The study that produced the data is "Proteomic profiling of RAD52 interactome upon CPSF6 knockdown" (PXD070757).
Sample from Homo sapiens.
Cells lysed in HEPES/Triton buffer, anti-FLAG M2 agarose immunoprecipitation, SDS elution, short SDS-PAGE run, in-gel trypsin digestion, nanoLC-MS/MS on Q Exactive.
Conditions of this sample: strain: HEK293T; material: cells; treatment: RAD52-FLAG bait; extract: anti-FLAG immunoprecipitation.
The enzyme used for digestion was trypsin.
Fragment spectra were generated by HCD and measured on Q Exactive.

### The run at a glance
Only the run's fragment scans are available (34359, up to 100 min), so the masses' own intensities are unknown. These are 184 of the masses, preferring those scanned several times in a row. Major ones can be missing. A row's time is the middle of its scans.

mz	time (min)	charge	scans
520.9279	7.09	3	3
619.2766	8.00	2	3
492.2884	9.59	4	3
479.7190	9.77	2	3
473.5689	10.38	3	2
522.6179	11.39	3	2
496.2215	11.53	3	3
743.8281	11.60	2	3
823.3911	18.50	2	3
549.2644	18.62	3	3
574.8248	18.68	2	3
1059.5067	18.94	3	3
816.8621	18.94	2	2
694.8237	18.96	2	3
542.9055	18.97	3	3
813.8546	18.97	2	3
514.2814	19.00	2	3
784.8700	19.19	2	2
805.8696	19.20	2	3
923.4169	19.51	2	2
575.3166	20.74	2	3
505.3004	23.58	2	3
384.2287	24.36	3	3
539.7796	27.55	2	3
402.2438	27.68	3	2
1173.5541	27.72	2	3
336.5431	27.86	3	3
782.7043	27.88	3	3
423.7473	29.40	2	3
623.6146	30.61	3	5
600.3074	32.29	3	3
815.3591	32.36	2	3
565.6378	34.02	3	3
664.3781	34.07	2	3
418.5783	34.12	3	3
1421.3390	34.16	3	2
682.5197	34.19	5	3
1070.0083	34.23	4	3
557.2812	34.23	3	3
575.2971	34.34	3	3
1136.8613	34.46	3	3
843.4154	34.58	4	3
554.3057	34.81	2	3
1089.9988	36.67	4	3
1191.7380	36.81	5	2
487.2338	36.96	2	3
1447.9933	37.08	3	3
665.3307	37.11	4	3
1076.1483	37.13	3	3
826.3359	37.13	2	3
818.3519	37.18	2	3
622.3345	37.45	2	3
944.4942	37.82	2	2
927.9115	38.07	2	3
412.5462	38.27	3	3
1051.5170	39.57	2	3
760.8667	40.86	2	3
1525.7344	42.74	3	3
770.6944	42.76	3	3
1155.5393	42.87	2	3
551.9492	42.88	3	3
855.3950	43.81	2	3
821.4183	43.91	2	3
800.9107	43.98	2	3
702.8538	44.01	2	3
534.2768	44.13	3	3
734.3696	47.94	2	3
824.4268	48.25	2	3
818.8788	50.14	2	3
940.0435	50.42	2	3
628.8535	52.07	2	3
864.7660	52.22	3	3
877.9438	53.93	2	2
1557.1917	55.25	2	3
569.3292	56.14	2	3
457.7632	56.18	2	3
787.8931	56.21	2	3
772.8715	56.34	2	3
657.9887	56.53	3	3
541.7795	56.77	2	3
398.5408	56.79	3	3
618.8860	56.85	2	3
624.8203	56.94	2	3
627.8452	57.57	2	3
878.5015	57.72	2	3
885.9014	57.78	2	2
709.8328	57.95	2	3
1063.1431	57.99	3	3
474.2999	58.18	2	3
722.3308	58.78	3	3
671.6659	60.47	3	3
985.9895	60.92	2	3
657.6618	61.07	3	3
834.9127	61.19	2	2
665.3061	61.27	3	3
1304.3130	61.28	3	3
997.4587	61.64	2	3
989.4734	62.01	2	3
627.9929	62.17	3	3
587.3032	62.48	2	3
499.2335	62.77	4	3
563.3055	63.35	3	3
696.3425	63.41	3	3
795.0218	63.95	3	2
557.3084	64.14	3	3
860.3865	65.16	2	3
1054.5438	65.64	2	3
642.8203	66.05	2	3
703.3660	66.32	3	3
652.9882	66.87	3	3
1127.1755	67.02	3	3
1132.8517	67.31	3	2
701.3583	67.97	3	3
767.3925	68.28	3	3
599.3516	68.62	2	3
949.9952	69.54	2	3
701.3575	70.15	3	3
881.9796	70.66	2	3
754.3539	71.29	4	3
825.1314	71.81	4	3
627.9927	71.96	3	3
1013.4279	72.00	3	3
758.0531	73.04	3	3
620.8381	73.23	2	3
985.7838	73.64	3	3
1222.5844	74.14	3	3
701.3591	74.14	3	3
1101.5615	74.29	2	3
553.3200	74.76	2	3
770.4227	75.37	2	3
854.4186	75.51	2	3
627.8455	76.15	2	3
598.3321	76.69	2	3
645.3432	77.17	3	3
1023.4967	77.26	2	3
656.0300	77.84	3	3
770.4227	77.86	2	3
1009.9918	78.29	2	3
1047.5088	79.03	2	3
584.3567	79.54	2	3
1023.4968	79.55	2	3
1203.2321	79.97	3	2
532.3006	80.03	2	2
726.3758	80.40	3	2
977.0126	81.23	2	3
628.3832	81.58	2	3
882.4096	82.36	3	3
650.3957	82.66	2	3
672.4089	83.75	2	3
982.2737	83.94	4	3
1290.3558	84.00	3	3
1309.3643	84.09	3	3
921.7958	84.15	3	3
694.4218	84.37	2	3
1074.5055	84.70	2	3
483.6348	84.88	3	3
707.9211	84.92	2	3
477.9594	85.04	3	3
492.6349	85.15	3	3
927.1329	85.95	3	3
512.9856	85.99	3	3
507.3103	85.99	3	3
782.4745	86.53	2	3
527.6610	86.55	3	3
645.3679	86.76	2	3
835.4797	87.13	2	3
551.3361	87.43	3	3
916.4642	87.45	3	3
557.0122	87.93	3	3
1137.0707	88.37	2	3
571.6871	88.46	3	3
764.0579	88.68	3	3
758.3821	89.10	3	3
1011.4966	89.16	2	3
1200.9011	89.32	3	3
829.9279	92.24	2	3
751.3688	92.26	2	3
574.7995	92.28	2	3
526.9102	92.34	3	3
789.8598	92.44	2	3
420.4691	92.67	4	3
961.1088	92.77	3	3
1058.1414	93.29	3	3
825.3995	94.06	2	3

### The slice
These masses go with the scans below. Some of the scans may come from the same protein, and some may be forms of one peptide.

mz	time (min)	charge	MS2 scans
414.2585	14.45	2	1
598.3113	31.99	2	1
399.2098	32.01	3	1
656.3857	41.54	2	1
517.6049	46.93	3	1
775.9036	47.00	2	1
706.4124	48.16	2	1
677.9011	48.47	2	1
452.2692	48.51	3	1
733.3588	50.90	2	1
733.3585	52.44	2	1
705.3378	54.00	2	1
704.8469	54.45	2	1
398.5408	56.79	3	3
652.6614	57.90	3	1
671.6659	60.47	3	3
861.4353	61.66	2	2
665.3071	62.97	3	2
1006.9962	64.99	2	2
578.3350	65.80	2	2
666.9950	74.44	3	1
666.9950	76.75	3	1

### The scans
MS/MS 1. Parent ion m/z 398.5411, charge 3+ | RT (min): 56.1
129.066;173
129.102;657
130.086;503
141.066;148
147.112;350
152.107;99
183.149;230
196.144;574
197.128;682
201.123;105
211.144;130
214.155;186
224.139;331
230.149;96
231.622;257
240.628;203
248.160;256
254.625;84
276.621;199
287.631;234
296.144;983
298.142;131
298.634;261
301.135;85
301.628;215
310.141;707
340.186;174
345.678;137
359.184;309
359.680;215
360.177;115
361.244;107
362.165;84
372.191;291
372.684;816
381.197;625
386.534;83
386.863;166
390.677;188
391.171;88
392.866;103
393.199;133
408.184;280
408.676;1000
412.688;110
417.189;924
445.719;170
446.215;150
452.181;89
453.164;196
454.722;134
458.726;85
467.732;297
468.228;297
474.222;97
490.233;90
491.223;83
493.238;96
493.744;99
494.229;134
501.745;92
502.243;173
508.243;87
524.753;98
Fragment annotation:
- y1, 147.112
- y2, 248.160
- y3, 361.244
- y1-H2O, 129.102
- y1-NH3, 130.086
- y2-H2O, 230.149
- y8-H2O++, 467.732
- y8-NH3++, 468.228
- b2-H2O, 224.139
- a2, 214.155
- precursor-NH3+++, 392.866
- precursor-NH3+++ isotope, 393.199
Ranked matches:
- QLPLEVDLTK with a calcium ion in place of two protons (+37.947 Da) (unlocalised): outside chance, 30%
From: DNA repair protein RAD52 homolog (RAD52, P43351), if the peptide is right

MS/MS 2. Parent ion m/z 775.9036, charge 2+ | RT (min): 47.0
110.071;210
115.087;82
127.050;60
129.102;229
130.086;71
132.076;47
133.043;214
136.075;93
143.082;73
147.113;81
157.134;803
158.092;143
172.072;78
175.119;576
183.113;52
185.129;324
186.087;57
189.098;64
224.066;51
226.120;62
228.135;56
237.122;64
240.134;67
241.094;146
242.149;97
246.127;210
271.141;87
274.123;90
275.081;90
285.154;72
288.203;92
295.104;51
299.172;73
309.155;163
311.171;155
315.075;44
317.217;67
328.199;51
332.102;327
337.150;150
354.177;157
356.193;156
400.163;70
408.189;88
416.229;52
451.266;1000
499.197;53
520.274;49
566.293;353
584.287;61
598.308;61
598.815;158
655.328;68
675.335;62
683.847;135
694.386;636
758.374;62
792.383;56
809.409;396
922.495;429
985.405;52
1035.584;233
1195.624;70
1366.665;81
Fragment annotation:
- y1, 175.119
- y2, 288.203
- y3, 451.266
- y4, 566.293
- y5, 694.386
- y6, 809.409
- y7, 922.495
- y8, 1035.584
- y9, 1195.624
- y9++, 598.308
- y10++, 655.328
- y11, 1366.665
- y11++, 683.847
- b2, 185.129
- b3, 242.149
- b4, 356.193
- y1-NH3, 158.092
- y6-NH3, 792.383
- y11-NH3++, 675.335
- b5-NH3, 499.197
- a2, 157.134
- a4, 328.199
- internal-GN, 172.072
- internal-C[+57.0215]I-CO, 246.127
- internal-C[+57.0215]I, 274.123
- internal-NC[+57.0215], 275.081
- internal-LGN, 285.154
- internal-GNC[+57.0215], 332.102
- internal-KDYL, 520.274
- immonium C(cam), 133.043
- immonium Y, 136.075
Ranked matches:
- ALGNC[+57.0215]ILDKDYLR: secure, 99%
From: DNA repair protein RAD52 homolog (RAD52, P43351)

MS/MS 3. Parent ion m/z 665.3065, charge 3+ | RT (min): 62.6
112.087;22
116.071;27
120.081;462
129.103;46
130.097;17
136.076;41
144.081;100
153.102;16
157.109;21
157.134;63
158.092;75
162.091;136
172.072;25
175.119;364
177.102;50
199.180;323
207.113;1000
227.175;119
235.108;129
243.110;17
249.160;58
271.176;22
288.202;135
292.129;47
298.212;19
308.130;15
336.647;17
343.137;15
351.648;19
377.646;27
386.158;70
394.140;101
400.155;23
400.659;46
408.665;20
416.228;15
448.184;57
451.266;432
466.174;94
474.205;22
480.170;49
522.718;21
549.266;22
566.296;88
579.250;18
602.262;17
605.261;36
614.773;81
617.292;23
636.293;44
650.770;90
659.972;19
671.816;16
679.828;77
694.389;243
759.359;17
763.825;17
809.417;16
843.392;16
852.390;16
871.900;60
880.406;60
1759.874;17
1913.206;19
Compared with scan 2, the neutral mass is about 443.11 Da heavier. The peaks in common include scan 2's y1, y2, y3, y4 and y5.
Fragment annotation:
- y1, 175.119
- y2, 288.202
- y3, 451.266
- y4, 566.296
- y5, 694.389
- y9++, 617.292
- y12++, 759.359
- y15++, 880.406
- b2, 235.108
- b3, 292.129
- y1-H2O, 157.109
- y1-NH3, 158.092
- y2-NH3, 271.176
- y4-NH3, 549.266
- y14-NH3++, 843.392
- y15-NH3++, 871.900
- b14-NH3++, 763.825
- a2, 207.113
- internal-GN, 172.072
- internal-IL-CO, 199.180
- internal-IL, 227.175
- internal-GNA, 243.110
- immonium R-NH3, 112.087
- immonium F, 120.081
- immonium Y, 136.076
Ranked matches:
- SFGNALGNC[+57.0215]ILDKDYLR with a calcium ion in place of two protons (+37.947 Da); the site is not settled: probable, 90%
From: DNA repair protein RAD52 homolog (RAD52, P43351)

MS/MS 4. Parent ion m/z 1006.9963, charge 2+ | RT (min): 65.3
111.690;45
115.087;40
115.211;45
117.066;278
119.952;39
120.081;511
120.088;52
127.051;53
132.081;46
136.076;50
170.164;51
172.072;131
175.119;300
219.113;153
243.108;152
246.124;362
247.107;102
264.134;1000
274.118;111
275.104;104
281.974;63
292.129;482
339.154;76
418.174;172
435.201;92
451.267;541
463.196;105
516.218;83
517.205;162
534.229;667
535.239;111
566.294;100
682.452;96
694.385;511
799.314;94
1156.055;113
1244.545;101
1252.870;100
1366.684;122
Relative to scan 3, the neutral mass is about 19.08 Da heavier. Recurring here: that scan's y1, y3, y4 and y5.
Fragment annotation:
- y1, 175.119
- y3, 451.267
- y4, 566.294
- y5, 694.385
- y11, 1366.684
- b2, 292.129
- b4, 463.196
- b5, 534.229
- b2-H2O, 274.118
- b5-H2O, 516.218
- b5-NH3, 517.205
- a1, 117.066
- a2, 264.134
- a4, 435.201
- internal-GN, 172.072
- internal-GNA, 243.108
- immonium F, 120.081
- immonium Y, 136.076
Ranked matches:
- [+57.0215]-SFGNALGNC[+57.0215]ILDKDYLR: favoured, 65%
From: DNA repair protein RAD52 homolog (RAD52, P43351), if the peptide is right

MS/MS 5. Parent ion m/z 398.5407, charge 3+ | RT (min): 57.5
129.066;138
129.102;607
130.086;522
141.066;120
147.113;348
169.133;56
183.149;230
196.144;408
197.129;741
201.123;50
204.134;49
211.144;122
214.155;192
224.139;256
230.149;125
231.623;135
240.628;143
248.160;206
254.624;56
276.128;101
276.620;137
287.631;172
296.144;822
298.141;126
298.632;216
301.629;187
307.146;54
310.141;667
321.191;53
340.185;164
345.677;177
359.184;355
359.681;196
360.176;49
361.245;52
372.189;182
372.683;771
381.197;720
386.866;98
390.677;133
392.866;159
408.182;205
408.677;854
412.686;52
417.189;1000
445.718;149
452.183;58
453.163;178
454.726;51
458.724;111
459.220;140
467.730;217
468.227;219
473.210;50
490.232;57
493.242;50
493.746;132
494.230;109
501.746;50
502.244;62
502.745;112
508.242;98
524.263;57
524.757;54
Fragment annotation:
- y1, 147.113
- y2, 248.160
- y3, 361.245
- y1-H2O, 129.102
- y1-NH3, 130.086
- y2-H2O, 230.149
- y8-H2O++, 467.730
- y8-NH3++, 468.227
- y9-NH3++, 524.757
- b2-H2O, 224.139
- b3-H2O, 321.191
- a2, 214.155
- precursor-NH3+++, 392.866
Ranked matches:
- QLPLEVDLTK + a calcium ion in place of two protons (+37.947 Da) (site open): outside chance, 30%
From: DNA repair protein RAD52 homolog (RAD52, P43351), if the peptide is right

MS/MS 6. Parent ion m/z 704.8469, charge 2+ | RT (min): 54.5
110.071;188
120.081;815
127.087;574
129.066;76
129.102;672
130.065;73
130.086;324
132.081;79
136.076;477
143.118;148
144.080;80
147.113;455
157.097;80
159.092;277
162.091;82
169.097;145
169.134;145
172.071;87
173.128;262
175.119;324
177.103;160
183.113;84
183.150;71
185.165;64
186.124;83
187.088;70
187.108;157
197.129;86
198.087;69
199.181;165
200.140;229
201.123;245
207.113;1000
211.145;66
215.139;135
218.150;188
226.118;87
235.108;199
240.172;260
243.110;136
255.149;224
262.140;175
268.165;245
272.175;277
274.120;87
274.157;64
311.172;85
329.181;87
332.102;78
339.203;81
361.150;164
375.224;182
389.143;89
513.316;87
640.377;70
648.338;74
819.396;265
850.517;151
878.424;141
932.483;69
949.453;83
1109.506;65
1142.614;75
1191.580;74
Fragment annotation:
- y1, 147.113
- y2, 262.140
- y3, 375.224
- y5, 648.338
- y7, 819.396
- y8, 932.483
- b2, 235.108
- y1-H2O, 129.102
- y1-NH3, 130.086
- b3-H2O, 274.120
- b4-NH3, 389.143
- a2, 207.113
- internal-GNA, 243.110
- internal-GNC[+57.0215], 332.102
- immonium F, 120.081
Ranked matches:
- SFGNALGNC[+57.0215]ILDK: secure, 99%
From: DNA repair protein RAD52 homolog (RAD52, P43351)

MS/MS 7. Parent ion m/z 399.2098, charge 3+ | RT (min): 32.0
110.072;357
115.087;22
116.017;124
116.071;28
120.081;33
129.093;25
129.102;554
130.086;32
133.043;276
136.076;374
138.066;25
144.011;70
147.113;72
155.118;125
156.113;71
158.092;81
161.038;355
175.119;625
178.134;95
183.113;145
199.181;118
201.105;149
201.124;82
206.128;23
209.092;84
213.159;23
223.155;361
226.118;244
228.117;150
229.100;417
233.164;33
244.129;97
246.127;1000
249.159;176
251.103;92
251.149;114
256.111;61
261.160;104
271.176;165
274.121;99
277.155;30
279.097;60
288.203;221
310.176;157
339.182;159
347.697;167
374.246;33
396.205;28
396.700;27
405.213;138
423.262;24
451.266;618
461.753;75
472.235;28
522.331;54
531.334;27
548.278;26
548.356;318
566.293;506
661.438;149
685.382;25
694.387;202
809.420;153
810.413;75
Against scan 2, this peptide measures about 355.19 Da lighter. Recurring here: scan 2's y1, y2, y3, y4, y5 and y6.
Fragment annotation:
- y1, 175.119
- y2, 288.203
- y3, 451.266
- y4, 566.293
- y5, 694.387
- y5++, 347.697
- y6, 809.420
- y6++, 405.213
- y7++, 461.753
- b2, 274.121
- y1-NH3, 158.092
- y2-NH3, 271.176
- y4-H2O, 548.278
- y5-NH3++, 339.182
- y6-H2O++, 396.205
- y6-NH3++, 396.700
- b2-H2O, 256.111
- a1, 133.043
- a2, 246.127
- internal-DK, 244.129
- internal-YL-CO, 249.159
- internal-DY-CO, 251.103
- internal-YL, 277.155
- internal-DY, 279.097
- immonium Y, 136.076
Ranked matches:
- C[+57.0215]ILDKDYLR: secure, 99%
From: DNA repair protein RAD52 homolog (RAD52, P43351)

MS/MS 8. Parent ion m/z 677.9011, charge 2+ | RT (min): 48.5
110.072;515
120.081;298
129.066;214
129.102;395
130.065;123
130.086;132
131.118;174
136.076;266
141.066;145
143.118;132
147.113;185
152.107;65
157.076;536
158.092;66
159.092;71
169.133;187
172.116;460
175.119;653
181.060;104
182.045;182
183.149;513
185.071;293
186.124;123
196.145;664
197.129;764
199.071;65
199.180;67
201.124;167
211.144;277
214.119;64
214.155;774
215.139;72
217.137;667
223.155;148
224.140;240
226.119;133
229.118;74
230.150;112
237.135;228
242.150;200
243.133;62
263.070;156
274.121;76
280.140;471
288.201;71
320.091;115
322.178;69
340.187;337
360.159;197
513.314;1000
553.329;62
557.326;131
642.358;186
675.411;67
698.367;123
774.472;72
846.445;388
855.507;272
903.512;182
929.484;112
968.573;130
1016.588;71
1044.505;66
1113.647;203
Fragment annotation:
- y1, 147.113
- y6, 675.411
- y7, 774.472
- y8, 903.512
- y9, 1016.588
- y10, 1113.647
- y10++, 557.326
- b2, 242.150
- y1-H2O, 129.102
- y1-NH3, 130.086
- y2-NH3, 201.124
- b2-H2O, 224.140
- b3-NH3, 322.178
- a2, 214.155
Ranked matches:
- QLPLEVDLTKAK: secure, 99%
From: DNA repair protein RAD52 homolog (RAD52, P43351)

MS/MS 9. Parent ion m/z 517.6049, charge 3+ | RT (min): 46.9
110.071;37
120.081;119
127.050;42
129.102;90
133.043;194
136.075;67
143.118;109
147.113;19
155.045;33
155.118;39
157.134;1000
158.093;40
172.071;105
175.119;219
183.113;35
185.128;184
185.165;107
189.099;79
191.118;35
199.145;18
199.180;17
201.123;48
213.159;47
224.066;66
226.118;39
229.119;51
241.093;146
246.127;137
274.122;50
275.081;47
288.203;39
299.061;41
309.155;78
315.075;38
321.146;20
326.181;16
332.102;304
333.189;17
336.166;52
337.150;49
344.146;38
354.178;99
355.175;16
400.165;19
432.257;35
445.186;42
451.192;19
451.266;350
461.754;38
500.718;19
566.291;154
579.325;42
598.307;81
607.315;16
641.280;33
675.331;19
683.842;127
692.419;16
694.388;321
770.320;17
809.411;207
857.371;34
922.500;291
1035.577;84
Same neutral mass as scan 2, in a different charge state and at about the same time. Shared peaks include scan 2's y3, y4, y5, y6, y7, y8, y9++ and y11++.
Fragment annotation:
- y1, 175.119
- y2, 288.203
- y3, 451.266
- y4, 566.291
- y5, 694.388
- y6, 809.411
- y7, 922.500
- y7++, 461.754
- y8, 1035.577
- y9++, 598.307
- y11++, 683.842
- b2, 185.128
- y1-NH3, 158.093
- y11-NH3++, 675.331
- a2, 157.134
- internal-GN, 172.071
- internal-LD-CO, 201.123
- internal-LD, 229.119
- internal-C[+57.0215]I-CO, 246.127
- internal-C[+57.0215]I, 274.122
- internal-NC[+57.0215], 275.081
- internal-GNC[+57.0215], 332.102
- internal-LGNC[+57.0215], 445.186
- immonium C(cam), 133.043
- immonium Y, 136.075
Ranked matches:
- ALGNC[+57.0215]ILDKDYLR: secure, 99%
From: DNA repair protein RAD52 homolog (RAD52, P43351)

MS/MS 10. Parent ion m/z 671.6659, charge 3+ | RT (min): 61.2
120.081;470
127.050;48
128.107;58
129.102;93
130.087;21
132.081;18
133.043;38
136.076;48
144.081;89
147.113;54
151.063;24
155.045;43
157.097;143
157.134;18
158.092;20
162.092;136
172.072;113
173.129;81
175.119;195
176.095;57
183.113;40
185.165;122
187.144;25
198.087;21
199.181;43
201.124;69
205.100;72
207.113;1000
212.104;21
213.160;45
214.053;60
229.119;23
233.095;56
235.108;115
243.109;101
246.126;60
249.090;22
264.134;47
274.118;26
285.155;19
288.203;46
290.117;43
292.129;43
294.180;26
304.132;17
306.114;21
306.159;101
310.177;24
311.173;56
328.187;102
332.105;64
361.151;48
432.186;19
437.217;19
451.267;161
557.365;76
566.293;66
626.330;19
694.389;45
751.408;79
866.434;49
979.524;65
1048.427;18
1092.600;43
Fragment annotation:
- y1, 175.119
- y2, 288.203
- y3, 451.267
- y4, 566.293
- y5, 751.408
- y6, 866.434
- y7, 979.524
- y8, 1092.600
- b2, 235.108
- b3, 292.129
- y1-NH3, 158.092
- b3-H2O, 274.118
- a2, 207.113
- a3, 264.134
- internal-GN, 172.072
- internal-LD-CO, 201.124
- internal-LD, 229.119
- internal-GNA, 243.109
- internal-LGN, 285.155
- internal-GNC[+57.0215], 332.105
- immonium F, 120.081
- immonium C(cam), 133.043
- immonium Y, 136.076
Ranked matches:
- SFGNALGNC[+57.0215]ILDK[+57.0215]DYLR: uncertain, 40%
- SFGNALGNC[+57.0215]ILD[+57.0215]KDYLR: outside chance, 30%
The doubt is over which residue is modified.
From: DNA repair protein RAD52 homolog (RAD52, P43351), if the peptide is right

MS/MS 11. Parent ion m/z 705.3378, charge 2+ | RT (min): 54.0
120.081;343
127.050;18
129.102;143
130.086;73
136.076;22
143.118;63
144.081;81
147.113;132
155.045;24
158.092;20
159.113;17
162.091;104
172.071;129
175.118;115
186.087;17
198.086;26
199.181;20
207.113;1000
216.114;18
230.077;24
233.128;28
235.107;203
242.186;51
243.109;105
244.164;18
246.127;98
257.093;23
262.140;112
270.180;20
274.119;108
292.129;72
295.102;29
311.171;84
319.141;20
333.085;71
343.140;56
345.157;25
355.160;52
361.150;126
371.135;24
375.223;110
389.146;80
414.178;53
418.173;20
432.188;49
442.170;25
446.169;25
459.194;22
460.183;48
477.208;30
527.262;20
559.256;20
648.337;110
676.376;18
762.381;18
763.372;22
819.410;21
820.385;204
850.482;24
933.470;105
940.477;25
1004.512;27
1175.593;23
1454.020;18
Against scan 6, the neutral mass is about 0.98 Da heavier. Shared peaks include scan 6's b2, y1, y2, y3 and y5. Moved by the same mass: that scan's y7 to 820.385, y8 to 933.470.
Fragment annotation:
- y1, 147.113
- y2, 262.140
- y3, 375.223
- y5, 648.337
- y6, 763.372
- y7, 820.385
- y8, 933.470
- y9, 1004.512
- b2, 235.107
- b3, 292.129
- b5, 477.208
- y1-H2O, 129.102
- y1-NH3, 130.086
- b3-H2O, 274.119
- b4-NH3, 389.146
- b5-H2O, 459.194
- b5-NH3, 460.183
- a2, 207.113
- internal-NA-CO, 158.092
- internal-GN, 172.071
- internal-NA, 186.087
- internal-GNA, 243.109
- internal-FGN, 319.141
- internal-GN[+0.9840]C[+57.0215], 333.085
- internal-LGN[+0.9840]C[+57.0215], 446.169
- immonium F, 120.081
Ranked matches:
- SFGNALGN[+0.9840]C[+57.0215]ILDK: probable, 95%
From: DNA repair protein RAD52 homolog (RAD52, P43351)

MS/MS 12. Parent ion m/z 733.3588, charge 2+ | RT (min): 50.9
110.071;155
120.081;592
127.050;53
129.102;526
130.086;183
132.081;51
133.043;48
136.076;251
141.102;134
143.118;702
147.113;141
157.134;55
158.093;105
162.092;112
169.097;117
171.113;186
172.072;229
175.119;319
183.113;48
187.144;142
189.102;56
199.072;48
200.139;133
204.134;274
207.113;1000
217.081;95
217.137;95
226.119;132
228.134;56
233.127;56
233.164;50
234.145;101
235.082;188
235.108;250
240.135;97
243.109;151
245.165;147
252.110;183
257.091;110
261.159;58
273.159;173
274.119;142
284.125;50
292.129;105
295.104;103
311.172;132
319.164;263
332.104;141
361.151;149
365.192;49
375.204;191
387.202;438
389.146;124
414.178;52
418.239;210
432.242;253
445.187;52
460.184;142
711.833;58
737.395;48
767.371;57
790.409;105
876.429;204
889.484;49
Compared with scan 6, the neutral mass is about 57.02 Da heavier. Shared peaks include scan 6's b2 and y1. Moved by the same mass: scan 6's y2 to 319.164, y3 to 432.242, y7 to 876.429.
Fragment annotation:
- y1, 147.113
- y2, 319.164
- y3, 432.242
- y7, 876.429
- b2, 235.108
- b3, 292.129
- y1-H2O, 129.102
- y1-NH3, 130.086
- b3-H2O, 274.119
- b4-NH3, 389.146
- b5-NH3, 460.184
- a2, 207.113
- internal-GNA, 243.109
- internal-GNC[+57.0215], 332.104
- internal-LGNC[+57.0215], 445.187
- immonium F, 120.081
- immonium C(cam), 133.043
Ranked matches:
- SFGNALGNC[+57.0215]ILD[+57.0215]K: favoured, 75%
From: DNA repair protein RAD52 homolog (RAD52, P43351), if the peptide is right

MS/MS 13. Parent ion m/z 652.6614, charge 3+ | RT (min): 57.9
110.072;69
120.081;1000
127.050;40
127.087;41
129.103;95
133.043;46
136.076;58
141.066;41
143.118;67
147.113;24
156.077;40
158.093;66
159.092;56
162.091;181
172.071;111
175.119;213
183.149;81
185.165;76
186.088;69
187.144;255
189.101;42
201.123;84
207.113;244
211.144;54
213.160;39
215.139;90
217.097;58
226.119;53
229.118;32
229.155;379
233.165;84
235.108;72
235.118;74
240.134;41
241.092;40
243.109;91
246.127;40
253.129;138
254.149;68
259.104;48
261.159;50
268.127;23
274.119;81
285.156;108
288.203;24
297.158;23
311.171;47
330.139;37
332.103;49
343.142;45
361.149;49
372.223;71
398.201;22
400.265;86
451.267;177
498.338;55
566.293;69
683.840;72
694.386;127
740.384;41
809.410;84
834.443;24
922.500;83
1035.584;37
Against scan 3, this peptide measures about 37.94 Da lighter. The peaks in common include scan 3's b2, y1, y2, y3, y4 and y5. Shifted by that mass, divided by the ion's charge: that scan's y12++ to 740.384.
Fragment annotation:
- y1, 175.119
- y2, 288.203
- y3, 451.267
- y4, 566.293
- y5, 694.386
- y6, 809.410
- y7, 922.500
- y8, 1035.584
- y11++, 683.840
- y12++, 740.384
- b2, 235.108
- y1-NH3, 158.093
- b2-H2O, 217.097
- b3-H2O, 274.119
- a2, 207.113
- internal-GN, 172.071
- internal-NA, 186.088
- internal-LD-CO, 201.123
- internal-LD, 229.118
- internal-GNA, 243.109
- internal-LGN, 285.156
- internal-GNC[+57.0215], 332.103
- immonium F, 120.081
- immonium C(cam), 133.043
- immonium Y, 136.076
Ranked matches:
- SFGNALGNC[+57.0215]ILDKDYLR: secure, 99%
From: DNA repair protein RAD52 homolog (RAD52, P43351)

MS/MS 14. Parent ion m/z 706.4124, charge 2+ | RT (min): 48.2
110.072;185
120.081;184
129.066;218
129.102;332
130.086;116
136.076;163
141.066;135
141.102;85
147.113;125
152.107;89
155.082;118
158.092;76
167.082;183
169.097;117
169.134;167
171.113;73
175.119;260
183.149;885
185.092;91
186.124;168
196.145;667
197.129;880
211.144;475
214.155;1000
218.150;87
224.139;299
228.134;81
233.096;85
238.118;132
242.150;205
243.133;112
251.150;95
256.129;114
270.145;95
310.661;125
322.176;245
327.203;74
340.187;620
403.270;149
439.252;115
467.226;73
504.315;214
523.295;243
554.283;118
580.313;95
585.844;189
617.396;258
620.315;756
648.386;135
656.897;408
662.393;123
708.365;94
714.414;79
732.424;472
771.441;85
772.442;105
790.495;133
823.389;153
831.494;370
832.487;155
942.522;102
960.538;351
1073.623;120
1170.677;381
Compared with scan 8, the neutral mass is about 57.02 Da heavier. Recurring here: that scan's b2 and y1. Shifted by that mass: scan 8's y6 to 732.424, y7 to 831.494, y8 to 960.538, y9 to 1073.623, y10 to 1170.677.
Fragment annotation:
- y1, 147.113
- y2, 218.150
- y3, 403.270
- y4, 504.315
- y5, 617.396
- y6, 732.424
- y7, 831.494
- y8, 960.538
- y9, 1073.623
- y10, 1170.677
- y10++, 585.844
- b2, 242.150
- y1-H2O, 129.102
- y1-NH3, 130.086
- y6-H2O, 714.414
- y8-H2O, 942.522
- b2-H2O, 224.139
- b3-NH3, 322.176
- b6-H2O, 662.393
- a2, 214.155
- internal-PLE, 340.187
- internal-PLEV, 439.252
- internal-PLEVD, 554.283
Ranked matches:
- QLPLEVDLTK[+57.0215]AK: probable, 90%
From: DNA repair protein RAD52 homolog (RAD52, P43351)

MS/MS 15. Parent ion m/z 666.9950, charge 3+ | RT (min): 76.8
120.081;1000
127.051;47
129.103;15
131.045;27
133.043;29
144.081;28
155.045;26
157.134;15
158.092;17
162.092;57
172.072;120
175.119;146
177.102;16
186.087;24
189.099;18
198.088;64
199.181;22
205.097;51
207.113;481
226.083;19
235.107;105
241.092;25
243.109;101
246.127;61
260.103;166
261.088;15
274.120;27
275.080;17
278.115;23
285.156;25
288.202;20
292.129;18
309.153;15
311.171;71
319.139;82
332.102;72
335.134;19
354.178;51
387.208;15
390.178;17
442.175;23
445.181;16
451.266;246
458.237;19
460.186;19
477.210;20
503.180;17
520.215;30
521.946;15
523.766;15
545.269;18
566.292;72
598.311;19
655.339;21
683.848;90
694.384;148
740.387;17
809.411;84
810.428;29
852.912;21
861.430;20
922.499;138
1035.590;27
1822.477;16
Compared with scan 13, this peptide measures about 43.00 Da heavier. Shared peaks include that scan's y3, y4, y5, y6, y7, y8, y11++ and y12++. Moved by the same mass: scan 13's b2 to 278.115.
Fragment annotation:
- y1, 175.119
- y2, 288.202
- y3, 451.266
- y4, 566.292
- y5, 694.384
- y6, 809.411
- y7, 922.499
- y8, 1035.590
- y9++, 598.311
- y10++, 655.339
- y11++, 683.848
- y12++, 740.387
- y15++, 861.430
- b1, 131.045
- b2, 278.115
- b3, 335.134
- b5, 520.215
- y1-NH3, 158.092
- y15-NH3++, 852.912
- b2-H2O, 260.103
- b5-NH3, 503.180
- internal-GN, 172.072
- internal-FG-CO, 177.102
- internal-NA, 186.087
- internal-FG, 205.097
- internal-GNA, 243.109
- internal-C[+57.0215]I-CO, 246.127
- internal-C[+57.0215]I, 274.120
- internal-NC[+57.0215], 275.080
- internal-LGN, 285.156
- internal-FGN, 319.139
- internal-GNC[+57.0215], 332.102
- internal-C[+57.0215]IL, 387.208
- internal-FGNA, 390.178
- immonium F, 120.081
- immonium C(cam), 133.043
Ranked matches:
- [+43.0058]-SFGNALGNC[+57.0215]ILDKDYLR: probable, 90%
From: DNA repair protein RAD52 homolog (RAD52, P43351)

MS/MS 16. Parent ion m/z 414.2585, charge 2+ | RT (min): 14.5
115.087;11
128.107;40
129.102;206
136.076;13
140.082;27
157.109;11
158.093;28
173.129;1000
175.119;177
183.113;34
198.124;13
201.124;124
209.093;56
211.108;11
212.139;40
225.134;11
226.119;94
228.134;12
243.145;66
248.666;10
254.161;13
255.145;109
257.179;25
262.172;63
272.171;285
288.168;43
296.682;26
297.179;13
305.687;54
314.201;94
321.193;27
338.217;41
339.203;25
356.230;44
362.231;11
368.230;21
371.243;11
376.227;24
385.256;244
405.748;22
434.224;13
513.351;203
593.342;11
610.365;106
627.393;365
Fragment annotation:
- y1, 175.119
- y2, 272.171
- y3, 385.256
- y4, 513.351
- y4++, 257.179
- y5, 627.393
- y5++, 314.201
- b2, 201.124
- y1-H2O, 157.109
- y1-NH3, 158.093
- y2-H2O, 254.161
- y2-NH3, 255.145
- y3-NH3, 368.230
- y4-NH3++, 248.666
- y5-NH3, 610.365
- y5-NH3++, 305.687
- y6-NH3++, 362.231
- b2-H2O, 183.113
- a2, 173.129
- precursor-NH3++, 405.748
- internal-LN, 228.134
- internal-NK, 243.145
- internal-LNK, 356.230
Ranked matches:
- SLNKLPR: secure, 99%
From: DNA repair protein RAD52 homolog (RAD52, P43351)

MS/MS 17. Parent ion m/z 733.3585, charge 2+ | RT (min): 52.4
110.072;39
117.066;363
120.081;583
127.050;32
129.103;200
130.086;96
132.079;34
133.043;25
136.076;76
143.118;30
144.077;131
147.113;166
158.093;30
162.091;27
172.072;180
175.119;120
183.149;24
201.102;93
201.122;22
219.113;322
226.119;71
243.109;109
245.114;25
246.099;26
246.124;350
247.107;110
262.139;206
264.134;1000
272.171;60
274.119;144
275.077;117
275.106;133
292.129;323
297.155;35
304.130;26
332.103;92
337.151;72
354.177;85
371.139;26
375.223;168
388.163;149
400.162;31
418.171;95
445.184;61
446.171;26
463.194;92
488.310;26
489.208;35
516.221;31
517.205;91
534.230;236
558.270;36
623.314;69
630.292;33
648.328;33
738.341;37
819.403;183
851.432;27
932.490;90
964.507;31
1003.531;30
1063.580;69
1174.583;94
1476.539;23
Compared with scan 6, this peptide measures about 57.02 Da heavier. The peaks in common include scan 6's y1, y2, y3, y7 and y8. Moved by the same mass: scan 6's b2 to 292.129.
Fragment annotation:
- y1, 147.113
- y2, 262.139
- y3, 375.223
- y4, 488.310
- y7, 819.403
- y8, 932.490
- y9, 1003.531
- y11, 1174.583
- b2, 292.129
- b4, 463.194
- b5, 534.230
- y1-H2O, 129.103
- y1-NH3, 130.086
- y2-NH3, 245.114
- b2-H2O, 274.119
- b4-H2O, 445.184
- b4-NH3, 446.171
- b5-H2O, 516.221
- b5-NH3, 517.205
- b6-NH3, 630.292
- a1, 117.066
- a2, 264.134
- internal-GN-CO, 144.077
- internal-GN, 172.072
- internal-GNA, 243.109
- internal-GNC[+57.0215], 332.103
- internal-NC[+57.0215]I, 388.163
- immonium F, 120.081
- immonium C(cam), 133.043
Ranked matches:
- [+57.0215]-SFGNALGNC[+57.0215]ILDK: uncertain, 60%
From: DNA repair protein RAD52 homolog (RAD52, P43351), if the peptide is right

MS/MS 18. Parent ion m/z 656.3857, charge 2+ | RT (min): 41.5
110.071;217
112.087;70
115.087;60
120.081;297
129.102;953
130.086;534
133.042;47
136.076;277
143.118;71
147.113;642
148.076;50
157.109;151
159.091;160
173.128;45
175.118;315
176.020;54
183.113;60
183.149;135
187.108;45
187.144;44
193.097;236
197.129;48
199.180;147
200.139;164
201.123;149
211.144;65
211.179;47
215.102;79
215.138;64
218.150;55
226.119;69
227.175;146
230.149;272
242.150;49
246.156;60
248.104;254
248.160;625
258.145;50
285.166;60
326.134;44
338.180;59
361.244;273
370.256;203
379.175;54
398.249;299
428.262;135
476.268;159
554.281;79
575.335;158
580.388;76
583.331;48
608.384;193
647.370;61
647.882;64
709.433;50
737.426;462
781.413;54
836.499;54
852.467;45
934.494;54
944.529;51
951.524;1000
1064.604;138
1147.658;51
Fragment annotation:
- y1, 147.113
- y2, 248.160
- y3, 361.244
- y4, 476.268
- y5, 575.335
- b2, 285.166
- b3, 398.249
- b5, 608.384
- b6, 737.426
- b7, 836.499
- b8, 951.524
- b9, 1064.604
- b10++, 583.331
- y1-H2O, 129.102
- y1-NH3, 130.086
- y2-H2O, 230.149
- b8-NH3, 934.494
- a3, 370.256
- a5, 580.388
- a6, 709.433
- precursor-H2O++, 647.370
- internal-LP-CO, 183.149
- internal-VD-CO, 187.108
- internal-LT-CO, 187.144
- internal-LT-H2O, 197.129
- internal-LP, 211.144
- internal-VD, 215.102
- internal-LT, 215.138
- internal-QL, 242.150
- internal-PLEVD, 554.281
- immonium R-NH3, 112.087
Ranked matches:
- RQLPLEVDLTK: secure, 99%
From: DNA repair protein RAD52 homolog (RAD52, P43351)

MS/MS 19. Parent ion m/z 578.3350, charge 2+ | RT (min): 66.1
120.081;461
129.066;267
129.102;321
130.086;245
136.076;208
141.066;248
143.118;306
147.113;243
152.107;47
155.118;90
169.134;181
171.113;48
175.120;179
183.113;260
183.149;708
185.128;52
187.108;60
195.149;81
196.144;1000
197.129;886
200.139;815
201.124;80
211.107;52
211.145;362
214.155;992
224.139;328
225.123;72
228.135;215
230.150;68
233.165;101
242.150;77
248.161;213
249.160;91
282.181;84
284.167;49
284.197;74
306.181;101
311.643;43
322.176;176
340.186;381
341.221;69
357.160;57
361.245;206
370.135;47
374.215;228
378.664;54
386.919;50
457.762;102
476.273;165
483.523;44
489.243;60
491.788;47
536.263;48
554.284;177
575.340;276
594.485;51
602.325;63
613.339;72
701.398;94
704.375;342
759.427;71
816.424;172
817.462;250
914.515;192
Relative to scan 18, the neutral mass is about 156.10 Da lighter. Shared peaks include scan 18's y1, y2, y3, y4 and y5. Shifted by that mass: that scan's b3 to 242.150 (b2 here).
Fragment annotation:
- y1, 147.113
- y2, 248.161
- y3, 361.245
- y4, 476.273
- y5, 575.340
- y6, 704.375
- y7, 817.462
- y8, 914.515
- y8++, 457.762
- b2, 242.150
- y1-H2O, 129.102
- y1-NH3, 130.086
- y2-H2O, 230.150
- b2-H2O, 224.139
- b2-NH3, 225.123
- b3-NH3, 322.176
- a2, 214.155
- internal-PLE, 340.186
- internal-PLEVD, 554.284
Ranked matches:
- QLPLEVDLTK: secure, 99%
From: DNA repair protein RAD52 homolog (RAD52, P43351)
Further peaks fit a co-eluting peptide: NLLDVIDQAR/2 at m/z 578.82, with y1 175.120, b2 228.135, b3 341.221, y3 374.215, y4 489.243, y5 602.325, y6 701.398, y7 816.424

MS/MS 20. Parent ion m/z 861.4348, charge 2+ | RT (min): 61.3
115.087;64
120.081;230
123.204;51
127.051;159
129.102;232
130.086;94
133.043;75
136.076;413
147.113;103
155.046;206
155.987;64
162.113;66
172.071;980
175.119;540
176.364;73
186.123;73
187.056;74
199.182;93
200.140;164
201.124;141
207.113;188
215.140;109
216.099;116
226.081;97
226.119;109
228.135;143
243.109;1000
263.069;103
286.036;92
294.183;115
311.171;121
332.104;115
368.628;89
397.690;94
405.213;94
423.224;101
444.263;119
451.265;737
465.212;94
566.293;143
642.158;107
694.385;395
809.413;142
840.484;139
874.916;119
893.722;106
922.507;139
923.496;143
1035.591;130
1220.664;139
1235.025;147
Compared with scan 9, this peptide measures about 171.06 Da heavier. Shared peaks include that scan's y1, y3, y4, y5, y6, y7 and y8.
Fragment annotation:
- y1, 175.119
- y3, 451.265
- y4, 566.293
- y5, 694.385
- y6, 809.413
- y7, 922.507
- y8, 1035.591
- b2, 172.071
- b3, 243.109
- b2-NH3, 155.046
- b3-NH3, 226.081
- internal-GNC[+57.0215], 332.104
- immonium C(cam), 133.043
- immonium Y, 136.076
Ranked matches:
- GNALGNC[+57.0215]ILDKDYLR: secure, 99%
From: DNA repair protein RAD52 homolog (RAD52, P43351)

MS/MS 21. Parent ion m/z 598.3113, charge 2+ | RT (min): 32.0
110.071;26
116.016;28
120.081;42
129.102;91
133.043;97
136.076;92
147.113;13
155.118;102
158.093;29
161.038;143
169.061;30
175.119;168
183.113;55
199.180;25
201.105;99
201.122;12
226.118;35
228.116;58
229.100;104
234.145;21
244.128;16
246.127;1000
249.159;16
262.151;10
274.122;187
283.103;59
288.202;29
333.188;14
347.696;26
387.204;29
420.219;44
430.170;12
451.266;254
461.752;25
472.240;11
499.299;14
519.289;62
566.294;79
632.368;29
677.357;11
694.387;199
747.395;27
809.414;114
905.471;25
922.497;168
The same neutral mass as scan 7, in a different charge state and at about the same time. The peaks in common include that scan's y1, y2, y3, y4, y5, y5++, y6 and y7++.
Fragment annotation:
- y1, 175.119
- y2, 288.202
- y3, 451.266
- y4, 566.294
- y5, 694.387
- y5++, 347.696
- y6, 809.414
- y7, 922.497
- y7++, 461.752
- b2, 274.122
- b3, 387.204
- y1-NH3, 158.093
- y5-NH3, 677.357
- y7-NH3, 905.471
- a1, 133.043
- a2, 246.127
- internal-DK, 244.128
- internal-LDKD, 472.240
- immonium Y, 136.076
Ranked matches:
- C[+57.0215]ILDKDYLR: secure, 99%
From: DNA repair protein RAD52 homolog (RAD52, P43351)

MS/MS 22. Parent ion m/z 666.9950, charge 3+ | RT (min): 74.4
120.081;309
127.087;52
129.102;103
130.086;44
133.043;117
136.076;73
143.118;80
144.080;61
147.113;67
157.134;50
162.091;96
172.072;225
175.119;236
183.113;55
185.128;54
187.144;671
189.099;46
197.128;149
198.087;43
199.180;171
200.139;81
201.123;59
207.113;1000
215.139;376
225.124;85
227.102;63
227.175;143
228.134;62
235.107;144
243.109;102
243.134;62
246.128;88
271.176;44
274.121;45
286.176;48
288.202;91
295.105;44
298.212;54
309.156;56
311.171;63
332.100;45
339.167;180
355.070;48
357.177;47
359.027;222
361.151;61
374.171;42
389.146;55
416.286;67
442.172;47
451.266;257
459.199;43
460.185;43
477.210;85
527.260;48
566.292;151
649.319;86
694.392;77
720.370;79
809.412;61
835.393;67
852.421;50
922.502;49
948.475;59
Fragment annotation: -
Ranked matches: unknown

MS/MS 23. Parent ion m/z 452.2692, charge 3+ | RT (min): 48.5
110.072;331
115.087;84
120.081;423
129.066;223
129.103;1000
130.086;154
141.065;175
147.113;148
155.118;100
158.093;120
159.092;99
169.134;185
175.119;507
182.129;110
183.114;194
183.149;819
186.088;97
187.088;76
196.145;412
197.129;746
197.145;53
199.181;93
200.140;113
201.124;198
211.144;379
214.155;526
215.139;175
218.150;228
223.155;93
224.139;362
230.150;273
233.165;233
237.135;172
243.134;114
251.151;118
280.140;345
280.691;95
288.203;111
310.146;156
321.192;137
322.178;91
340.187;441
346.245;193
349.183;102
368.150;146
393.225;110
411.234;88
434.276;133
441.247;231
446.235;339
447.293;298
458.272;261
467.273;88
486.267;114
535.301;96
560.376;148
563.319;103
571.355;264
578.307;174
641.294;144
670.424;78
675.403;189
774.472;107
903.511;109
The same neutral mass as scan 8, in a different charge state and at about the same time. The peaks in common include that scan's y1, y6, y7 and y8.
Fragment annotation:
- y1, 147.113
- y2, 218.150
- y3, 346.245
- y4, 447.293
- y5, 560.376
- y5++, 280.691
- y6, 675.403
- y7, 774.472
- y8, 903.511
- y1-H2O, 129.103
- y1-NH3, 130.086
- y2-H2O, 200.140
- y2-NH3, 201.124
- b2-H2O, 224.139
- b3-H2O, 321.192
- b3-NH3, 322.178
- b4-H2O, 434.276
- b5-H2O, 563.319
- a2, 214.155
- internal-PLE, 340.187
Ranked matches:
- QLPLEVDLTKAK: secure, 99%
From: DNA repair protein RAD52 homolog (RAD52, P43351)

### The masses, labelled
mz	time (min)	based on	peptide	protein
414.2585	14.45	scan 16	SLNKLPR	RAD52
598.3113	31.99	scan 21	C[+57.0215]ILDKDYLR	RAD52
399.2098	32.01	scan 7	C[+57.0215]ILDKDYLR	RAD52
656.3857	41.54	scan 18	RQLPLEVDLTK	RAD52
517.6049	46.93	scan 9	ALGNC[+57.0215]ILDKDYLR	RAD52
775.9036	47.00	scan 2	ALGNC[+57.0215]ILDKDYLR	RAD52
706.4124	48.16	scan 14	QLPLEVDLTK[+57.0215]AK	RAD52
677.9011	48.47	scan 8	QLPLEVDLTKAK	RAD52
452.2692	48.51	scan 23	QLPLEVDLTKAK	RAD52
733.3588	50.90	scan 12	SFGNALGNC[+57.0215]ILD[+57.0215]K (uncertain)	RAD52, if the peptide is right
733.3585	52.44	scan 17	[+57.0215]-SFGNALGNC[+57.0215]ILDK (uncertain)	RAD52, if the peptide is right
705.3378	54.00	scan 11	SFGNALGN[+0.9840]C[+57.0215]ILDK	RAD52
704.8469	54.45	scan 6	SFGNALGNC[+57.0215]ILDK	RAD52
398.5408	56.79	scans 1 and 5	QLPLEVDLTK plus a calcium ion in place of two protons (+37.947 Da), site not determined (only a guess)	RAD52, if the peptide is right
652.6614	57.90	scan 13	SFGNALGNC[+57.0215]ILDKDYLR	RAD52
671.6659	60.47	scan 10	SFGNALGNC[+57.0215]ILDK[+57.0215]DYLR (only a guess)	RAD52, if the peptide is right
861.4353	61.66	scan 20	GNALGNC[+57.0215]ILDKDYLR	RAD52
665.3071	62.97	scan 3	SFGNALGNC[+57.0215]ILDKDYLR with a calcium ion in place of two protons (+37.947 Da) (unlocalised)	RAD52
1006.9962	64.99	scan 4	[+57.0215]-SFGNALGNC[+57.0215]ILDKDYLR (uncertain)	RAD52, if the peptide is right
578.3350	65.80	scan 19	QLPLEVDLTK	RAD52
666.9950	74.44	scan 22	unknown	-
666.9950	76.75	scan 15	[+43.0058]-SFGNALGNC[+57.0215]ILDKDYLR	RAD52

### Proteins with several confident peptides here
- Scans 2, 3, 6, 7, 8, 9, 11, 13, 14, 15, 16, 18, 19, 20, 21 and 23: 9 peptides of DNA repair protein RAD52 homolog (RAD52, P43351). These scans cover residues 157-192 of its 418 residues. Scans 1, 4, 5, 10, 12 and 17 may belong here too.